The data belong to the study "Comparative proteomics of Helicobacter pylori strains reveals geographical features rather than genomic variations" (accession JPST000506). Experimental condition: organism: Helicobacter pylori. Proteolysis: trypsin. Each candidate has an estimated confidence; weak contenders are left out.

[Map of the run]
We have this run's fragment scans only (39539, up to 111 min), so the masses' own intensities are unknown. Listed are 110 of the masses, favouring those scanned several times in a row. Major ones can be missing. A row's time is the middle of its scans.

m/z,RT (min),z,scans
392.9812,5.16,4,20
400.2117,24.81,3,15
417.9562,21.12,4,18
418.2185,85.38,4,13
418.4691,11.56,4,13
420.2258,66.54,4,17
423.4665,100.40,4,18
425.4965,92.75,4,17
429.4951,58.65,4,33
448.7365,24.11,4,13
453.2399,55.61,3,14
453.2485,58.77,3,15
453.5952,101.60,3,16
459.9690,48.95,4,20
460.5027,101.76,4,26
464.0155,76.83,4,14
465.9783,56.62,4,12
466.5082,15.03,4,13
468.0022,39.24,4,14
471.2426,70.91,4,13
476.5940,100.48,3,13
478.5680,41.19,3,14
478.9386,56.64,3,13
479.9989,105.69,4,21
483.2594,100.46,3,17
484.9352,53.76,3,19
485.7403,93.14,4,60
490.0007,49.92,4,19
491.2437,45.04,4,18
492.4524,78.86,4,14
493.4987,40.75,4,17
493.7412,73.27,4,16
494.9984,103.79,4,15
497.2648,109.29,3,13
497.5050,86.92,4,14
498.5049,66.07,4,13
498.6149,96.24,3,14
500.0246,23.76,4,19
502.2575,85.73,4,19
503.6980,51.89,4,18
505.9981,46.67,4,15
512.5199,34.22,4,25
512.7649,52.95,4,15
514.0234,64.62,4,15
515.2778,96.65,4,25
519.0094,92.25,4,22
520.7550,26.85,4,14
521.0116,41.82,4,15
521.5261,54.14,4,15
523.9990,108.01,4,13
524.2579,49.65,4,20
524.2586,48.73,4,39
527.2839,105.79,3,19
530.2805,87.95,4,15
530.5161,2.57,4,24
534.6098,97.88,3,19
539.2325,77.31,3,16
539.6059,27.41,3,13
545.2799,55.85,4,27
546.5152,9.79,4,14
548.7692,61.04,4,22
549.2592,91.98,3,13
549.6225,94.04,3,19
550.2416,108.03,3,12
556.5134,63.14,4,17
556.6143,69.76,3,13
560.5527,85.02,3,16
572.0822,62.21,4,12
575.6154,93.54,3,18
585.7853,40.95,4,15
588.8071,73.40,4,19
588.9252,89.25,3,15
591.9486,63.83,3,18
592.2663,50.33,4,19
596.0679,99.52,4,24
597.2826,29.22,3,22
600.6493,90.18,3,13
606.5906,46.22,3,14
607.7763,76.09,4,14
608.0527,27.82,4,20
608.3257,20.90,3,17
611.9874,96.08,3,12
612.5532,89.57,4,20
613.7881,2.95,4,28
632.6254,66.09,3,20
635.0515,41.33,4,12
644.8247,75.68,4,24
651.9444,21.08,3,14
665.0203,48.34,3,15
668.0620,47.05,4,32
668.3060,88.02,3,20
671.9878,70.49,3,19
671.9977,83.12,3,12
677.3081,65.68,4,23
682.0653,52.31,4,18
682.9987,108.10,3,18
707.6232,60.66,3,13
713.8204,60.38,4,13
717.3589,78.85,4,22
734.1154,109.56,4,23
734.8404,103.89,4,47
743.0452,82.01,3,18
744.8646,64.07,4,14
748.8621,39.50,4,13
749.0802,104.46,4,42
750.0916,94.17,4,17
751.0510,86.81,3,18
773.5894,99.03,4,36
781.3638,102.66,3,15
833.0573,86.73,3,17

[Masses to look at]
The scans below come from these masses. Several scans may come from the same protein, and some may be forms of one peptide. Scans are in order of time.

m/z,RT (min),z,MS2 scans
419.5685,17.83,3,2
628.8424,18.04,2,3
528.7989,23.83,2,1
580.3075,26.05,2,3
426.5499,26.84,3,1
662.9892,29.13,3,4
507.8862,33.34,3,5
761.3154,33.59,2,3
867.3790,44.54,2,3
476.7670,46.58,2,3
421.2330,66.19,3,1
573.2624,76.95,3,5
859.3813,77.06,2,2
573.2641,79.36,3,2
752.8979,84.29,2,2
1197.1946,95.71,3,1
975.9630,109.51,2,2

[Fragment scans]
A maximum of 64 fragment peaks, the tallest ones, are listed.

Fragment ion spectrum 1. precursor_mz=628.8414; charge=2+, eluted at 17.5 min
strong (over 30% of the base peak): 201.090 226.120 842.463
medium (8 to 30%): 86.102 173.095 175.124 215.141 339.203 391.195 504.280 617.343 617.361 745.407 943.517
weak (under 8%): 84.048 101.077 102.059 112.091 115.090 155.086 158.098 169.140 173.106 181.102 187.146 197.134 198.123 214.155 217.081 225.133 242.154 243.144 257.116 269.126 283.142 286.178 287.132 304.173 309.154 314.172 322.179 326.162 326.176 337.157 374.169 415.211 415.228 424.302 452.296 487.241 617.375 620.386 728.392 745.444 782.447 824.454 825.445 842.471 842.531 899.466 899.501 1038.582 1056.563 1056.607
Peak assignments: 112.091 is immonium R-NH3; 158.098 is y1-NH3; 173.095 is a2; 175.124 is y1; 201.090 is b2; 286.178 is a3; 287.132 is y2-NH3; 304.173 is y2; 314.172 is b3; 339.203 is internal PQI; 374.169 is y3-NH3; 391.195 is y3; 415.211 is b4; 487.241 is y4-NH3; 504.280 is y4; 617.361 is y5; 728.392 is y6-NH3; 745.407 is y6; 824.454 is y7-H2O; 825.445 is y7-NH3; 842.471 is y7; 943.517 is y8; 1038.582 is y9-H2O; 1056.607 is y9
Candidate: AELTPQIISER (0.99)
From: a variant or close relative of Glucokinase (glk, O25731)

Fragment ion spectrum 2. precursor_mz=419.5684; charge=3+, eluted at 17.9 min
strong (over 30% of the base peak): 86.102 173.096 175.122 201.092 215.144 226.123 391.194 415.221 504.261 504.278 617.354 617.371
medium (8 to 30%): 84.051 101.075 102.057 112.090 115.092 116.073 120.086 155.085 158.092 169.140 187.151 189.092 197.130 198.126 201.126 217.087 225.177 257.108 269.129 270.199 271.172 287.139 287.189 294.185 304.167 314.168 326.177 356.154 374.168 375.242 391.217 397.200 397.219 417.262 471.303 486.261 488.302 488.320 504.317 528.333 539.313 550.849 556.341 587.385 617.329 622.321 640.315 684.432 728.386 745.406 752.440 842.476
The same neutral mass as scan 1, at another charge and at about the same time. Shared peaks include that scan's b4, y1, y2, y3, y4, y5, y6 and y7.
Peak assignments: 102.057 is immonium E; 112.090 is immonium R-NH3; 158.092 is y1-NH3; 173.096 is a2; 175.122 is y1; 201.092 is b2; 287.139 is y2-NH3; 304.167 is y2; 314.168 is b3; 374.168 is y3-NH3; 391.194 is y3; 397.200 is b4-H2O; 415.221 is b4; 486.261 is y4-H2O; 504.278 is y4; 539.313 is internal PQIIS; 617.354 is y5; 622.321 is b6-H2O; 640.315 is b6; 728.386 is y6-NH3; 745.406 is y6; 842.476 is y7
Candidate: AELTPQIISER (0.99)
From: a variant or close relative of Glucokinase (glk, O25731)

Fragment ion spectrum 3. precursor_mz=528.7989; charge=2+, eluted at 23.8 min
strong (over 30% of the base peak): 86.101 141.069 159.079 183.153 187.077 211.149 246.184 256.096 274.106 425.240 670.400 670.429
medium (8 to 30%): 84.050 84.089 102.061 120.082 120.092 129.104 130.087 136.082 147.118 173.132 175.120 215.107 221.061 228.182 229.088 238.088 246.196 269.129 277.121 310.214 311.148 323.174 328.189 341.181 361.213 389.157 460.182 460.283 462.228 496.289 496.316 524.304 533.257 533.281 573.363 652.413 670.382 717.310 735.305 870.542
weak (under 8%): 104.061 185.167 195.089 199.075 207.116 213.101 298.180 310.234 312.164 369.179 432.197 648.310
Peak assignments: 129.104 is y1-H2O; 130.087 is y1-NH3; 147.118 is y1; 159.079 is a2; 187.077 is b2; 246.184 is y2; 256.096 is b3-H2O; 274.106 is b3; 298.180 is internal SIP; 310.214 is internal PLV; 328.189 is internal LVD; 361.213 is y3; 369.179 is b4-H2O; 425.240 is internal PLVD; 460.283 is y4; 573.363 is y5; 652.413 is y6-H2O; 670.429 is y6; 870.542 is y8
Candidate: GESIPLVDVK (0.99)
From: Chemotaxis protein CheV (F7218_05650, A0A3S9KDF8)

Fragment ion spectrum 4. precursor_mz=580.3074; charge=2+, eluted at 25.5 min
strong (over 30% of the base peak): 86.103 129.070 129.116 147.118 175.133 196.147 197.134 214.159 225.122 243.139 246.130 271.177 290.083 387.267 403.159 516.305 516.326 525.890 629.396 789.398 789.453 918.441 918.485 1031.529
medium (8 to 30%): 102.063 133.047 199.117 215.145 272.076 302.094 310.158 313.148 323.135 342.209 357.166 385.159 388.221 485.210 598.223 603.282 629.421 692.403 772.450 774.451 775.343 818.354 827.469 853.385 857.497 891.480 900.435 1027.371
Peak assignments: 129.116 is immonium R; 214.159 is a2; 225.122 is b2-NH3; 271.177 is y2-NH3; 387.267 is y3; 403.159 is internal IEC[Carbamidomethyl]; 516.305 is y4; 629.396 is y5; 789.453 is y6; 900.435 is y7-H2O; 918.485 is y7; 1031.529 is y8
Candidate: QIEC[Carbamidomethyl]IEVLR (0.99)
From: Glucokinase (glk, O25731)

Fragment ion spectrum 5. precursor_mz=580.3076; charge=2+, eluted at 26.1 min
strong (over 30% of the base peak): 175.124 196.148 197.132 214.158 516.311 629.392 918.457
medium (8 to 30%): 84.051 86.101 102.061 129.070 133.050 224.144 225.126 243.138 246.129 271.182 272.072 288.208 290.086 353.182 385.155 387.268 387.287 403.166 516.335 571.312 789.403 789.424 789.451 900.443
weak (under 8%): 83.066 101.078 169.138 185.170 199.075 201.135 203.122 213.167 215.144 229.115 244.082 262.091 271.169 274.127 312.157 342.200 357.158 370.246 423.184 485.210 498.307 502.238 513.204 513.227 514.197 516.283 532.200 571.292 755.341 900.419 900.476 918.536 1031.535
The same precursor as scan 4. Recurring here: scan 4's y3, y4, y5 and y8.
Peak assignments: 175.124 is y1; 214.158 is a2; 224.144 is b2-H2O; 225.126 is b2-NH3; 229.115 is internal EV; 271.182 is y2-NH3; 288.208 is y2; 342.200 is internal IEV; 353.182 is b3-H2O; 370.246 is y3-NH3; 385.155 is internal IEC[Carbamidomethyl]-H2O; 387.268 is y3; 403.166 is internal IEC[Carbamidomethyl]; 498.307 is y4-H2O; 513.204 is b4-H2O; 514.197 is b4-NH3; 516.283 is y8 2+; 516.311 is y4; 532.200 is internal EC[Carbamidomethyl]IE; 571.312 is precursor-H2O 2+; 629.392 is y5; 755.341 is b6-H2O; 789.424 is y6; 900.476 is y7-H2O; 918.457 is y7; 1031.535 is y8
Candidate: QIEC[Carbamidomethyl]IEVLR (0.99)
From: Glucokinase (glk, O25731)

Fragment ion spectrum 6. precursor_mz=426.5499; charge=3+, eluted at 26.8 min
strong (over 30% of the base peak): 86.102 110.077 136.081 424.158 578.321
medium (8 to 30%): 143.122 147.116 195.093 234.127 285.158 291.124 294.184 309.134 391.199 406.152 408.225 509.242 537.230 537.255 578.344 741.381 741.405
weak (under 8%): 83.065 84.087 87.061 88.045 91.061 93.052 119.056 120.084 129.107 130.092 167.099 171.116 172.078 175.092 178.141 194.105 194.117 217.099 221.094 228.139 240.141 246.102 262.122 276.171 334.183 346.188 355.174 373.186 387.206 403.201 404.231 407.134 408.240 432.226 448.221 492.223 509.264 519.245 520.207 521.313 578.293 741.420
Peak assignments: 120.084 is immonium F; 130.092 is y1-NH3; 143.122 is internal GL-CO; 147.116 is y1; 167.099 is a2; 171.116 is internal GL; 195.093 is b2; 221.094 is internal YG; 228.139 is internal LN; 234.127 is internal NF-CO; 262.122 is internal NF; 276.171 is y2-H2O; 285.158 is internal GLN; 291.124 is b3-H2O; 294.184 is y2; 309.134 is b3; 334.183 is internal LYG; 391.199 is y3-NH3; 406.152 is b4-H2O; 407.134 is b4-NH3; 408.225 is y3; 424.158 is b4; 432.226 is internal GLNF; 448.221 is internal YGLN; 519.245 is b5-H2O; 520.207 is b5-NH3; 521.313 is y4; 537.230 is b5; 578.321 is y5; 741.405 is y6
Candidate: HGNDLYGLNFK (0.99)
From: Outer membrane beta-barrel protein (B0X56_08200, A0A1A9GTB0)

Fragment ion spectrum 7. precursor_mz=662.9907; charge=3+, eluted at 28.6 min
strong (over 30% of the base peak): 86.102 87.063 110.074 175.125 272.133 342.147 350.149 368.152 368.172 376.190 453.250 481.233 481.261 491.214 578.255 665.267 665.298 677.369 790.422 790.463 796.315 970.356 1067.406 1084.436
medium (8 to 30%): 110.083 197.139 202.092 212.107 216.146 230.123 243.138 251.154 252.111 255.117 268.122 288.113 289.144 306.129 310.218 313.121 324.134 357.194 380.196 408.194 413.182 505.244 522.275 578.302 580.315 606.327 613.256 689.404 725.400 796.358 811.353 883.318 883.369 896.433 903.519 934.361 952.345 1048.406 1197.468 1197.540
Peak assignments: 110.074 is immonium H; 175.125 is y1; 251.154 is internal HL; 272.133 is y2-NH3; 310.218 is internal LPV; 324.134 is y6-H2O 2+; 350.149 is b3-H2O; 368.152 is b3; 376.190 is y3; 380.196 is internal EHL; 453.250 is a4; 481.233 is b4; 491.214 is y4; 578.255 is y5; 578.302 is b5; 665.298 is y6; 677.369 is b6; 790.463 is b7; 796.315 is y7; 883.369 is y8; 903.519 is b8; 952.345 is y9-H2O; 970.356 is y9; 1067.406 is y10-NH3; 1084.436 is y10; 1197.540 is y11
Candidate: TEHLPVIINSSMSSDSNR (0.50) or TEHIPVIINSSMSSDSNR (0.50)
Leucine and isoleucine cannot be told apart here.
From: Chemotaxis protein CheV (F7218_05650, A0A3S9KDF8)

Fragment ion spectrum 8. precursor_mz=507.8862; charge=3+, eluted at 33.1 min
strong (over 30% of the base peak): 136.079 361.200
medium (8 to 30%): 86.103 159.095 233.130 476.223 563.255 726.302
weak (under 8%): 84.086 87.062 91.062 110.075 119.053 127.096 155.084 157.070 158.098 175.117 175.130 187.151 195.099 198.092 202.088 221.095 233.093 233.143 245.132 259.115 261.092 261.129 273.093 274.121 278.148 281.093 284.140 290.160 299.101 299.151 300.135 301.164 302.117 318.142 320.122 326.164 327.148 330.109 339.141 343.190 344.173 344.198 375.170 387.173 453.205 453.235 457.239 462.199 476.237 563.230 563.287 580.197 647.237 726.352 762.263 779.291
Peak assignments: 136.079 is a1; 155.084 is internal GP; 159.095 is immonium W; 175.117 is y1; 221.095 is b2; 274.121 is internal DW-CO; 300.135 is b3-H2O; 302.117 is internal DW; 318.142 is b3; 343.190 is y2-H2O; 344.173 is y2-NH3; 361.200 is y2; 375.170 is internal PYN; 462.199 is internal PYNS; 476.223 is y3; 563.255 is y4; 726.302 is y5; 779.291 is b7-NH3
Candidate: YGPYNSNYSDWR (0.99)
From: Outer membrane beta-barrel protein (B0X56_08200, A0A1A9GTB0)

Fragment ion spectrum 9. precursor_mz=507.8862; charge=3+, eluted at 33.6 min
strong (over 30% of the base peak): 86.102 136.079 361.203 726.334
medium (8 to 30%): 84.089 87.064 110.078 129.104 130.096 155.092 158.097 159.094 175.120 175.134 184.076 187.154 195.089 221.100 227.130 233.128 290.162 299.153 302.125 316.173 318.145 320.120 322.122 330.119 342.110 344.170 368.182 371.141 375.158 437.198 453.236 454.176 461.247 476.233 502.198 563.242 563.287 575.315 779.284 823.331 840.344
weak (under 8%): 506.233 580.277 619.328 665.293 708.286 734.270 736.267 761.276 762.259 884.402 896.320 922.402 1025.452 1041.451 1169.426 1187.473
The same precursor as scan 8. Recurring here: that scan's b2, b3, y1, y2, y3 and y4.
Peak assignments: 136.079 is a1; 158.097 is y1-NH3; 159.094 is immonium W; 175.120 is y1; 221.100 is b2; 290.162 is a3; 318.145 is b3; 344.170 is y2-NH3; 361.203 is y2; 476.233 is y3; 502.198 is precursor-NH3 3+; 563.242 is y4; 726.334 is y5; 779.284 is b7-NH3; 823.331 is y6-NH3; 840.344 is y6; 1041.451 is y8; 1187.473 is y9-NH3
Candidate: YGPYNSNYSDWR (0.99)
From: Outer membrane beta-barrel protein (B0X56_08200, A0A1A9GTB0)

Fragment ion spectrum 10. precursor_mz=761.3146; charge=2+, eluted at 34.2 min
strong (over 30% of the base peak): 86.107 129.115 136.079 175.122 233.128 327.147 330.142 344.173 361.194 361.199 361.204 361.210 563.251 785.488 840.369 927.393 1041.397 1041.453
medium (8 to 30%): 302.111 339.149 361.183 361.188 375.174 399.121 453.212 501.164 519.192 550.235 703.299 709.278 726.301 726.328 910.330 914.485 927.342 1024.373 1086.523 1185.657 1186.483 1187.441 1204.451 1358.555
Same neutral mass as scan 8, in a different charge state. The peaks in common include that scan's y1, y2 and y4.
Peak assignments: 129.115 is immonium R; 136.079 is a1; 175.122 is y1; 344.173 is y2-NH3; 361.199 is y2; 375.174 is internal PYN; 563.251 is y4; 709.278 is y5-NH3; 726.328 is y5; 840.369 is y6; 927.393 is y7; 1024.373 is y8-NH3; 1041.453 is y8; 1186.483 is y9-H2O; 1187.441 is y9-NH3; 1358.555 is y11
Candidate: YGPYNSNYSDWR (0.99)
From: Outer membrane beta-barrel protein (B0X56_08200, A0A1A9GTB0)

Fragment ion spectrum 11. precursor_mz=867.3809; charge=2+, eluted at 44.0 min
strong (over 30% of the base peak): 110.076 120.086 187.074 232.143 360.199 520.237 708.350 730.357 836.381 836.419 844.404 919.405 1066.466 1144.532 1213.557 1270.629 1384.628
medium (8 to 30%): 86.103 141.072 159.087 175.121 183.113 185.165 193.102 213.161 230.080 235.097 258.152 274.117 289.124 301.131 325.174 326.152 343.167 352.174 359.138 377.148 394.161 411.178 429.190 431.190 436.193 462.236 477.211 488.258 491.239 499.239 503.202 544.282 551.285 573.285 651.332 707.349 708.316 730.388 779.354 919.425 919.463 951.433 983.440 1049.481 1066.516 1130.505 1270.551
Peak assignments: 175.121 is y1; 187.074 is b2; 232.143 is y2; 258.152 is a3; 343.167 is y3-NH3; 352.174 is internal GFF; 360.199 is y3; 477.211 is internal GYQQ; 488.258 is y4; 651.332 is y5; 708.350 is y6; 779.354 is y7; 836.419 is y8; 983.440 is y9; 1066.466 is b11-NH3; 1066.516 is y10-CH4SO; 1130.505 is y10
Candidate: GEVNGFFM[Oxidation]GAGYQQGR (0.99)
From: Outer membrane beta-barrel protein (B0X56_08200, A0A1A9GTB0)

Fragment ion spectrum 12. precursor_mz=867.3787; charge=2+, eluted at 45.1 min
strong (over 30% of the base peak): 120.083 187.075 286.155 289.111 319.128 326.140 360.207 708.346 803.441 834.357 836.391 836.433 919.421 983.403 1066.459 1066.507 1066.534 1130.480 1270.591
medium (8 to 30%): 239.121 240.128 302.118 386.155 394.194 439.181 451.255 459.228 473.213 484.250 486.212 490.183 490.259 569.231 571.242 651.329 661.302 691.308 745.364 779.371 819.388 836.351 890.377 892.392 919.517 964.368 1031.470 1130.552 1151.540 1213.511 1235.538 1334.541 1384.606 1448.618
Same precursor as scan 11. Recurring here: scan 11's b2, y3, y5, y6, y7 and y10.
Peak assignments: 120.083 is immonium F; 187.075 is b2; 360.207 is y3; 439.181 is b5-H2O; 651.329 is y5; 691.308 is y6-NH3; 708.346 is y6; 779.371 is y7; 819.388 is y8-NH3; 836.391 is y8; 919.421 is y9-CH4SO; 983.403 is y9; 1066.459 is b11-NH3; 1066.507 is y10-CH4SO; 1130.480 is y10; 1270.591 is y12-CH4SO; 1334.541 is y12; 1384.606 is y13-CH4SO; 1448.618 is y13
Candidate: GEVNGFFM[Oxidation]GAGYQQGR (0.99)
From: Outer membrane beta-barrel protein (B0X56_08200, A0A1A9GTB0)

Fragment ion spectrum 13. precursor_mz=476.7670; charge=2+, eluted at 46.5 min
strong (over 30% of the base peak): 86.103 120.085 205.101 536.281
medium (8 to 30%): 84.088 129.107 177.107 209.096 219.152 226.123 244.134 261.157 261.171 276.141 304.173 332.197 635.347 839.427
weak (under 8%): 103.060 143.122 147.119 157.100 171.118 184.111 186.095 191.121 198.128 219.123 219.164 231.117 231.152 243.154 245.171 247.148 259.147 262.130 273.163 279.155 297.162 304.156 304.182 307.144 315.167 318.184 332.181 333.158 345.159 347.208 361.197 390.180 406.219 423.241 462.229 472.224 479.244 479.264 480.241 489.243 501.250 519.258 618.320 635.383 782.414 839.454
Peak assignments: 143.122 is a2; 147.119 is y1; 171.118 is b2; 244.134 is y2-NH3; 261.157 is y2; 276.141 is internal GFA; 304.173 is internal GFV; 315.167 is y3-NH3; 318.184 is b3; 332.197 is y3; 333.158 is internal FAN; 390.180 is internal GFAN; 462.229 is y4-NH3; 479.264 is y4; 519.258 is y5-NH3; 536.281 is y5; 618.320 is y6-NH3; 635.347 is y6; 782.414 is y7; 839.454 is y8
Candidate: LGFVGFANK (0.99)
From: Outer membrane beta-barrel protein (B0X56_08200, A0A1A9GTB0)

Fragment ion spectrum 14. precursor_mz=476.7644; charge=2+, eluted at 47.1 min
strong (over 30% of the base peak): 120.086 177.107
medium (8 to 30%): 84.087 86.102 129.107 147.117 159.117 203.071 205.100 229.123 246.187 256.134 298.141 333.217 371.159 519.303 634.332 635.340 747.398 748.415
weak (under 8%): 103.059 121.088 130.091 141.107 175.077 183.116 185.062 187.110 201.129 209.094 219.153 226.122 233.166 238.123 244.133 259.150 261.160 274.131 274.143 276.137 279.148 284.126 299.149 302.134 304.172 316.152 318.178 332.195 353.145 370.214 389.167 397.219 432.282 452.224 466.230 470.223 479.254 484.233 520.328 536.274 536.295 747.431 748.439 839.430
The same precursor as scan 13. Recurring here: scan 13's b3, y1, y2, y3, y4, y5 and y6.
Peak assignments: 130.091 is y1-NH3; 147.117 is y1; 244.133 is y2-NH3; 261.160 is y2; 318.178 is b3; 332.195 is y3; 479.254 is y4; 536.274 is y5; 635.340 is y6; 839.430 is y8
Candidate: LGFVGFANK (0.90)
From: Outer membrane beta-barrel protein (B0X56_08200, A0A1A9GTB0)

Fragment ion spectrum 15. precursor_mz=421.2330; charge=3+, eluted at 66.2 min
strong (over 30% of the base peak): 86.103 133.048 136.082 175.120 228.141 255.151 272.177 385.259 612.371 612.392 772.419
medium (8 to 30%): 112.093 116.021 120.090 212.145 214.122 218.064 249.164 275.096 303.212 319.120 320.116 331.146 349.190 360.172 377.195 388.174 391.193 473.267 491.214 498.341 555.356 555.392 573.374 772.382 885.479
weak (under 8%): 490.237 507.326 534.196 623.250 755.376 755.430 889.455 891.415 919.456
Peak assignments: 175.120 is y1; 214.122 is b3; 228.141 is internal GGI; 255.151 is y2-NH3; 272.177 is y2; 331.146 is internal LC[Carbamidomethyl]G; 349.190 is a4; 377.195 is b4; 385.259 is y3; 388.174 is internal LC[Carbamidomethyl]GG; 498.341 is y4; 555.356 is y5; 612.392 is y6; 755.376 is y7-NH3; 772.419 is y7; 885.479 is y8
Candidate: GGVYLC[Carbamidomethyl]GGIIPR (0.99)
From: Glucokinase (glk, O25731)

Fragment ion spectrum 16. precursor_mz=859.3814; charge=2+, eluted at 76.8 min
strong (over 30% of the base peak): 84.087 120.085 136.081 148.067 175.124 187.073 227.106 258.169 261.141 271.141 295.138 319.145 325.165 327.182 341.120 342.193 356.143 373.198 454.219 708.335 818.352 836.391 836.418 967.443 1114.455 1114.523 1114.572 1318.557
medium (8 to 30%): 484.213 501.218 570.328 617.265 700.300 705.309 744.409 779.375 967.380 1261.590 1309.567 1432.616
Relative to scan 12, the neutral mass is about 15.99 Da lighter. Recurring here: scan 12's b2, y6, y7 and y8. Moved by the same mass: that scan's y12 to 1318.557, y13 to 1432.616.
Peak assignments: 175.124 is y1; 187.073 is b2; 271.141 is internal VNG; 484.213 is y9 2+; 708.335 is y6; 779.375 is y7; 836.391 is y8; 967.443 is y9; 1114.523 is y10; 1261.590 is y11; 1318.557 is y12; 1432.616 is y13
Candidate: GEVNGFFMGAGYQQGR (0.99)
From: Outer membrane beta-barrel protein (B0X56_08200, A0A1A9GTB0)

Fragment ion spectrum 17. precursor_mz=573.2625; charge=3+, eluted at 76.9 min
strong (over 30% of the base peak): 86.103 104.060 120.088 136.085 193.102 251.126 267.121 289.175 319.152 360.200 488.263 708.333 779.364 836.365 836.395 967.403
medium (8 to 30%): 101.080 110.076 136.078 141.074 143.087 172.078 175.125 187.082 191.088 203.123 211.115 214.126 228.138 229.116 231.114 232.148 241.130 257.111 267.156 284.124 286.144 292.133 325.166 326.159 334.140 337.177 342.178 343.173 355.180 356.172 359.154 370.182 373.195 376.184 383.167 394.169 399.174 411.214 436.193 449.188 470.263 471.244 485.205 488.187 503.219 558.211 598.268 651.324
The same neutral mass as scan 16, at another charge and at about the same time. Shared peaks include that scan's y1, y6, y7 and y8.
Peak assignments: 136.078 is immonium Y; 175.125 is y1; 232.148 is y2; 286.144 is b3; 292.133 is internal AGY; 326.159 is y5 2+; 343.173 is y3-NH3; 360.200 is y3; 383.167 is b4-NH3; 471.244 is y4-NH3; 488.263 is y4; 651.324 is y5; 708.333 is y6; 779.364 is y7; 836.395 is y8; 967.403 is y9
Candidate: GEVNGFFMGAGYQQGR (0.99)
From: Outer membrane beta-barrel protein (B0X56_08200, A0A1A9GTB0)

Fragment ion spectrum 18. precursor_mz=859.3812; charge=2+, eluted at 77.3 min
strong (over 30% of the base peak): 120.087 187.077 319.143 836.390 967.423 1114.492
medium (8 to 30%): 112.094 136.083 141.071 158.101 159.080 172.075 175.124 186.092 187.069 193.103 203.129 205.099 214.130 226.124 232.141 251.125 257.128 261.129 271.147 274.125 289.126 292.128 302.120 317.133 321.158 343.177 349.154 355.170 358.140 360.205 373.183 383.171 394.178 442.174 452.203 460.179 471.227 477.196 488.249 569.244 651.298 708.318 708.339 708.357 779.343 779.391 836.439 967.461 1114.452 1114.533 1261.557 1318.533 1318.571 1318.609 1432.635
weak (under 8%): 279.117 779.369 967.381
Same precursor as scan 16. Recurring here: scan 16's b2, y1, y6, y7, y8, y9 and y13.
Peak assignments: 159.080 is a2; 175.124 is y1; 187.069 is b2; 205.099 is internal GF; 214.130 is y2-H2O; 232.141 is y2; 279.117 is internal FM; 292.128 is internal YQ; 343.177 is y3-NH3; 360.205 is y3; 471.227 is y4-NH3; 477.196 is internal GYQQ; 488.249 is y4; 651.298 is y5; 708.318 is y13-NH3 2+; 708.339 is y6; 779.369 is y7; 836.390 is y8; 967.423 is y9; 1114.492 is y10; 1261.557 is y11; 1318.609 is y12; 1432.635 is y13
Candidate: GEVNGFFMGAGYQQGR (0.99)
From: Outer membrane beta-barrel protein (B0X56_08200, A0A1A9GTB0)

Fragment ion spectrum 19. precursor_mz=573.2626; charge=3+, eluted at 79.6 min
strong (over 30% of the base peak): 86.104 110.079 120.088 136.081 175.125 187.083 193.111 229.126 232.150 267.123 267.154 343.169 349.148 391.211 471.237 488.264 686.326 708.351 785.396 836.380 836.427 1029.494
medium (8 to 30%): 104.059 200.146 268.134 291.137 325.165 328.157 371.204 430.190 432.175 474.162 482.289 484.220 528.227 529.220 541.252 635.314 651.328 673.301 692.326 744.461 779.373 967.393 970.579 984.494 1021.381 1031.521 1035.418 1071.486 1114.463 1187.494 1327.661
Same precursor as scan 17, but 3 min later. The peaks in common include scan 17's y1, y2, y4, y5, y7 and y8.
Peak assignments: 175.125 is y1; 232.150 is y2; 268.134 is b3-H2O; 343.169 is y3-NH3; 471.237 is y4-NH3; 484.220 is y9 2+; 488.264 is y4; 651.328 is y5; 708.351 is y6; 779.373 is y7; 836.380 is y8
Candidate: GEVNGFFMGAGYQQGR (0.90)
From: Outer membrane beta-barrel protein (B0X56_08200, A0A1A9GTB0)

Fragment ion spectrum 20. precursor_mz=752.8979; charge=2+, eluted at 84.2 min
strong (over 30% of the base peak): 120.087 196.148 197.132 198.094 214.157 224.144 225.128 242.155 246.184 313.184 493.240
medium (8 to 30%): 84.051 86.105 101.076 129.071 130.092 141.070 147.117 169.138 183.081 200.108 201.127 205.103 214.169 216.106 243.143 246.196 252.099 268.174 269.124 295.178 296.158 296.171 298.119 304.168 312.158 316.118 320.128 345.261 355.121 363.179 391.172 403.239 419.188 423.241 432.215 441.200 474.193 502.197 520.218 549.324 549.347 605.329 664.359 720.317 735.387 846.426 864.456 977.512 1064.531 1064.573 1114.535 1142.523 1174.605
Peak assignments: 130.092 is y1-NH3; 147.117 is y1; 214.157 is a2; 224.144 is b2-H2O; 225.128 is b2-NH3; 242.155 is b2; 246.184 is y2; 295.178 is b3-H2O; 296.158 is b3-NH3; 304.168 is internal GFV; 313.184 is b3; 316.118 is internal EAD; 320.128 is internal DGF; 345.261 is y3; 403.239 is internal GFVV; 423.241 is b4-H2O; 549.347 is y5; 664.359 is y6; 735.387 is y7; 846.426 is y8-H2O; 864.456 is y8; 977.512 is y9; 1064.573 is y10; 1142.523 is b11-H2O; 1174.605 is y11-H2O
Candidate: QLAQSLEADGFVVK (0.99)
From: Chemotaxis protein CheV (F7218_05650, A0A3S9KDF8)

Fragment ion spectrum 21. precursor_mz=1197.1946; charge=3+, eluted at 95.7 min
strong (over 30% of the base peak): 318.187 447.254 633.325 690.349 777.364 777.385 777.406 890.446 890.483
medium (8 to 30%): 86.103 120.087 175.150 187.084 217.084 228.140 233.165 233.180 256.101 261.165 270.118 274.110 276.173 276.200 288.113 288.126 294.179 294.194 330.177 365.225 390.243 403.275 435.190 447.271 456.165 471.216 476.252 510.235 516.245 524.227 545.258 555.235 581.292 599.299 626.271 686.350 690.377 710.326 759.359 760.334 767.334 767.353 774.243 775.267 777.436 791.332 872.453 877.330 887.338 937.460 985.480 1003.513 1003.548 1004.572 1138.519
Peak assignments: none made
Candidate: unassigned

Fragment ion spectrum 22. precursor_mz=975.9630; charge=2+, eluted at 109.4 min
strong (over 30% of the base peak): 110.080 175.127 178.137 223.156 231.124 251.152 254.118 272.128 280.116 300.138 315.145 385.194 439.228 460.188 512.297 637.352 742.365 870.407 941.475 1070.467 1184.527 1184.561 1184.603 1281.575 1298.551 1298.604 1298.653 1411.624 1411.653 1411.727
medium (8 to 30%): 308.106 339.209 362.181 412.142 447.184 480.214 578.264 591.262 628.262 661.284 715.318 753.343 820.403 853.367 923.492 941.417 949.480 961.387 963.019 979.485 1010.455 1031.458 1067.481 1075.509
Peak assignments: 272.128 is b3-H2O; 385.194 is b4-H2O; 439.228 is internal TSLH; 578.264 is y4-NH3; 742.365 is y5; 853.367 is y6-NH3; 870.407 is y6; 941.475 is y7; 1010.455 is b9; 1070.467 is y8; 1184.561 is y9; 1281.575 is y10-NH3; 1298.604 is y10; 1411.653 is y11
Candidate: TTSLHLNNEAQFLC[Carbamidomethyl]FR (0.90)
From: Chemotaxis protein CheV (F7218_05650, A0A3S9KDF8)

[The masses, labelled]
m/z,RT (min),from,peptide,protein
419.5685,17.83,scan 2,AELTPQIISER,a variant or close relative of glk
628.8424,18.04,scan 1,AELTPQIISER,a variant or close relative of glk
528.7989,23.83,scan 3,GESIPLVDVK,Chemotaxis protein CheV (A0A3S9KDF8)
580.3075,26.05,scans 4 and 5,QIEC[Carbamidomethyl]IEVLR,glk
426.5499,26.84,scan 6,HGNDLYGLNFK,Outer membrane beta-barrel protein (A0A1A9GTB0)
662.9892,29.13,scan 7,TEHLPVIINSSMSSDSNR (I or L uncertain),Chemotaxis protein CheV (A0A3S9KDF8)
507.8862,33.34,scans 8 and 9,YGPYNSNYSDWR,Outer membrane beta-barrel protein (A0A1A9GTB0)
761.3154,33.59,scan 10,YGPYNSNYSDWR,Outer membrane beta-barrel protein (A0A1A9GTB0)
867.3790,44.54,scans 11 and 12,GEVNGFFM[Oxidation]GAGYQQGR,Outer membrane beta-barrel protein (A0A1A9GTB0)
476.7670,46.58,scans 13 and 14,LGFVGFANK,Outer membrane beta-barrel protein (A0A1A9GTB0)
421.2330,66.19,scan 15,GGVYLC[Carbamidomethyl]GGIIPR,glk
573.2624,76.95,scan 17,GEVNGFFMGAGYQQGR,Outer membrane beta-barrel protein (A0A1A9GTB0)
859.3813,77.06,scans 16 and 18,GEVNGFFMGAGYQQGR,Outer membrane beta-barrel protein (A0A1A9GTB0)
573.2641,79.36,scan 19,GEVNGFFMGAGYQQGR,Outer membrane beta-barrel protein (A0A1A9GTB0)
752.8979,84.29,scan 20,QLAQSLEADGFVVK,Chemotaxis protein CheV (A0A3S9KDF8)
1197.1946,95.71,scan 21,no label,-
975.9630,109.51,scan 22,TTSLHLNNEAQFLC[Carbamidomethyl]FR,Chemotaxis protein CheV (A0A3S9KDF8)

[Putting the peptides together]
- Scans 1, 2, 4, 5 and 15: 3 peptides of Glucokinase (glk, O25731) or of its close relatives.
- Scans 3, 7, 20 and 22: 4 peptides of Chemotaxis protein CheV (F7218_05650, A0A3S9KDF8). These scans cover residues 8-23, 69-78 and 267-298 of its 313 residues.
- Scans 6, 8, 9, 10, 11, 12, 13, 14, 16, 17, 18 and 19: 4 peptides of Outer membrane beta-barrel protein (B0X56_08200, A0A1A9GTB0). These scans cover residues 19-66 of its 186 residues.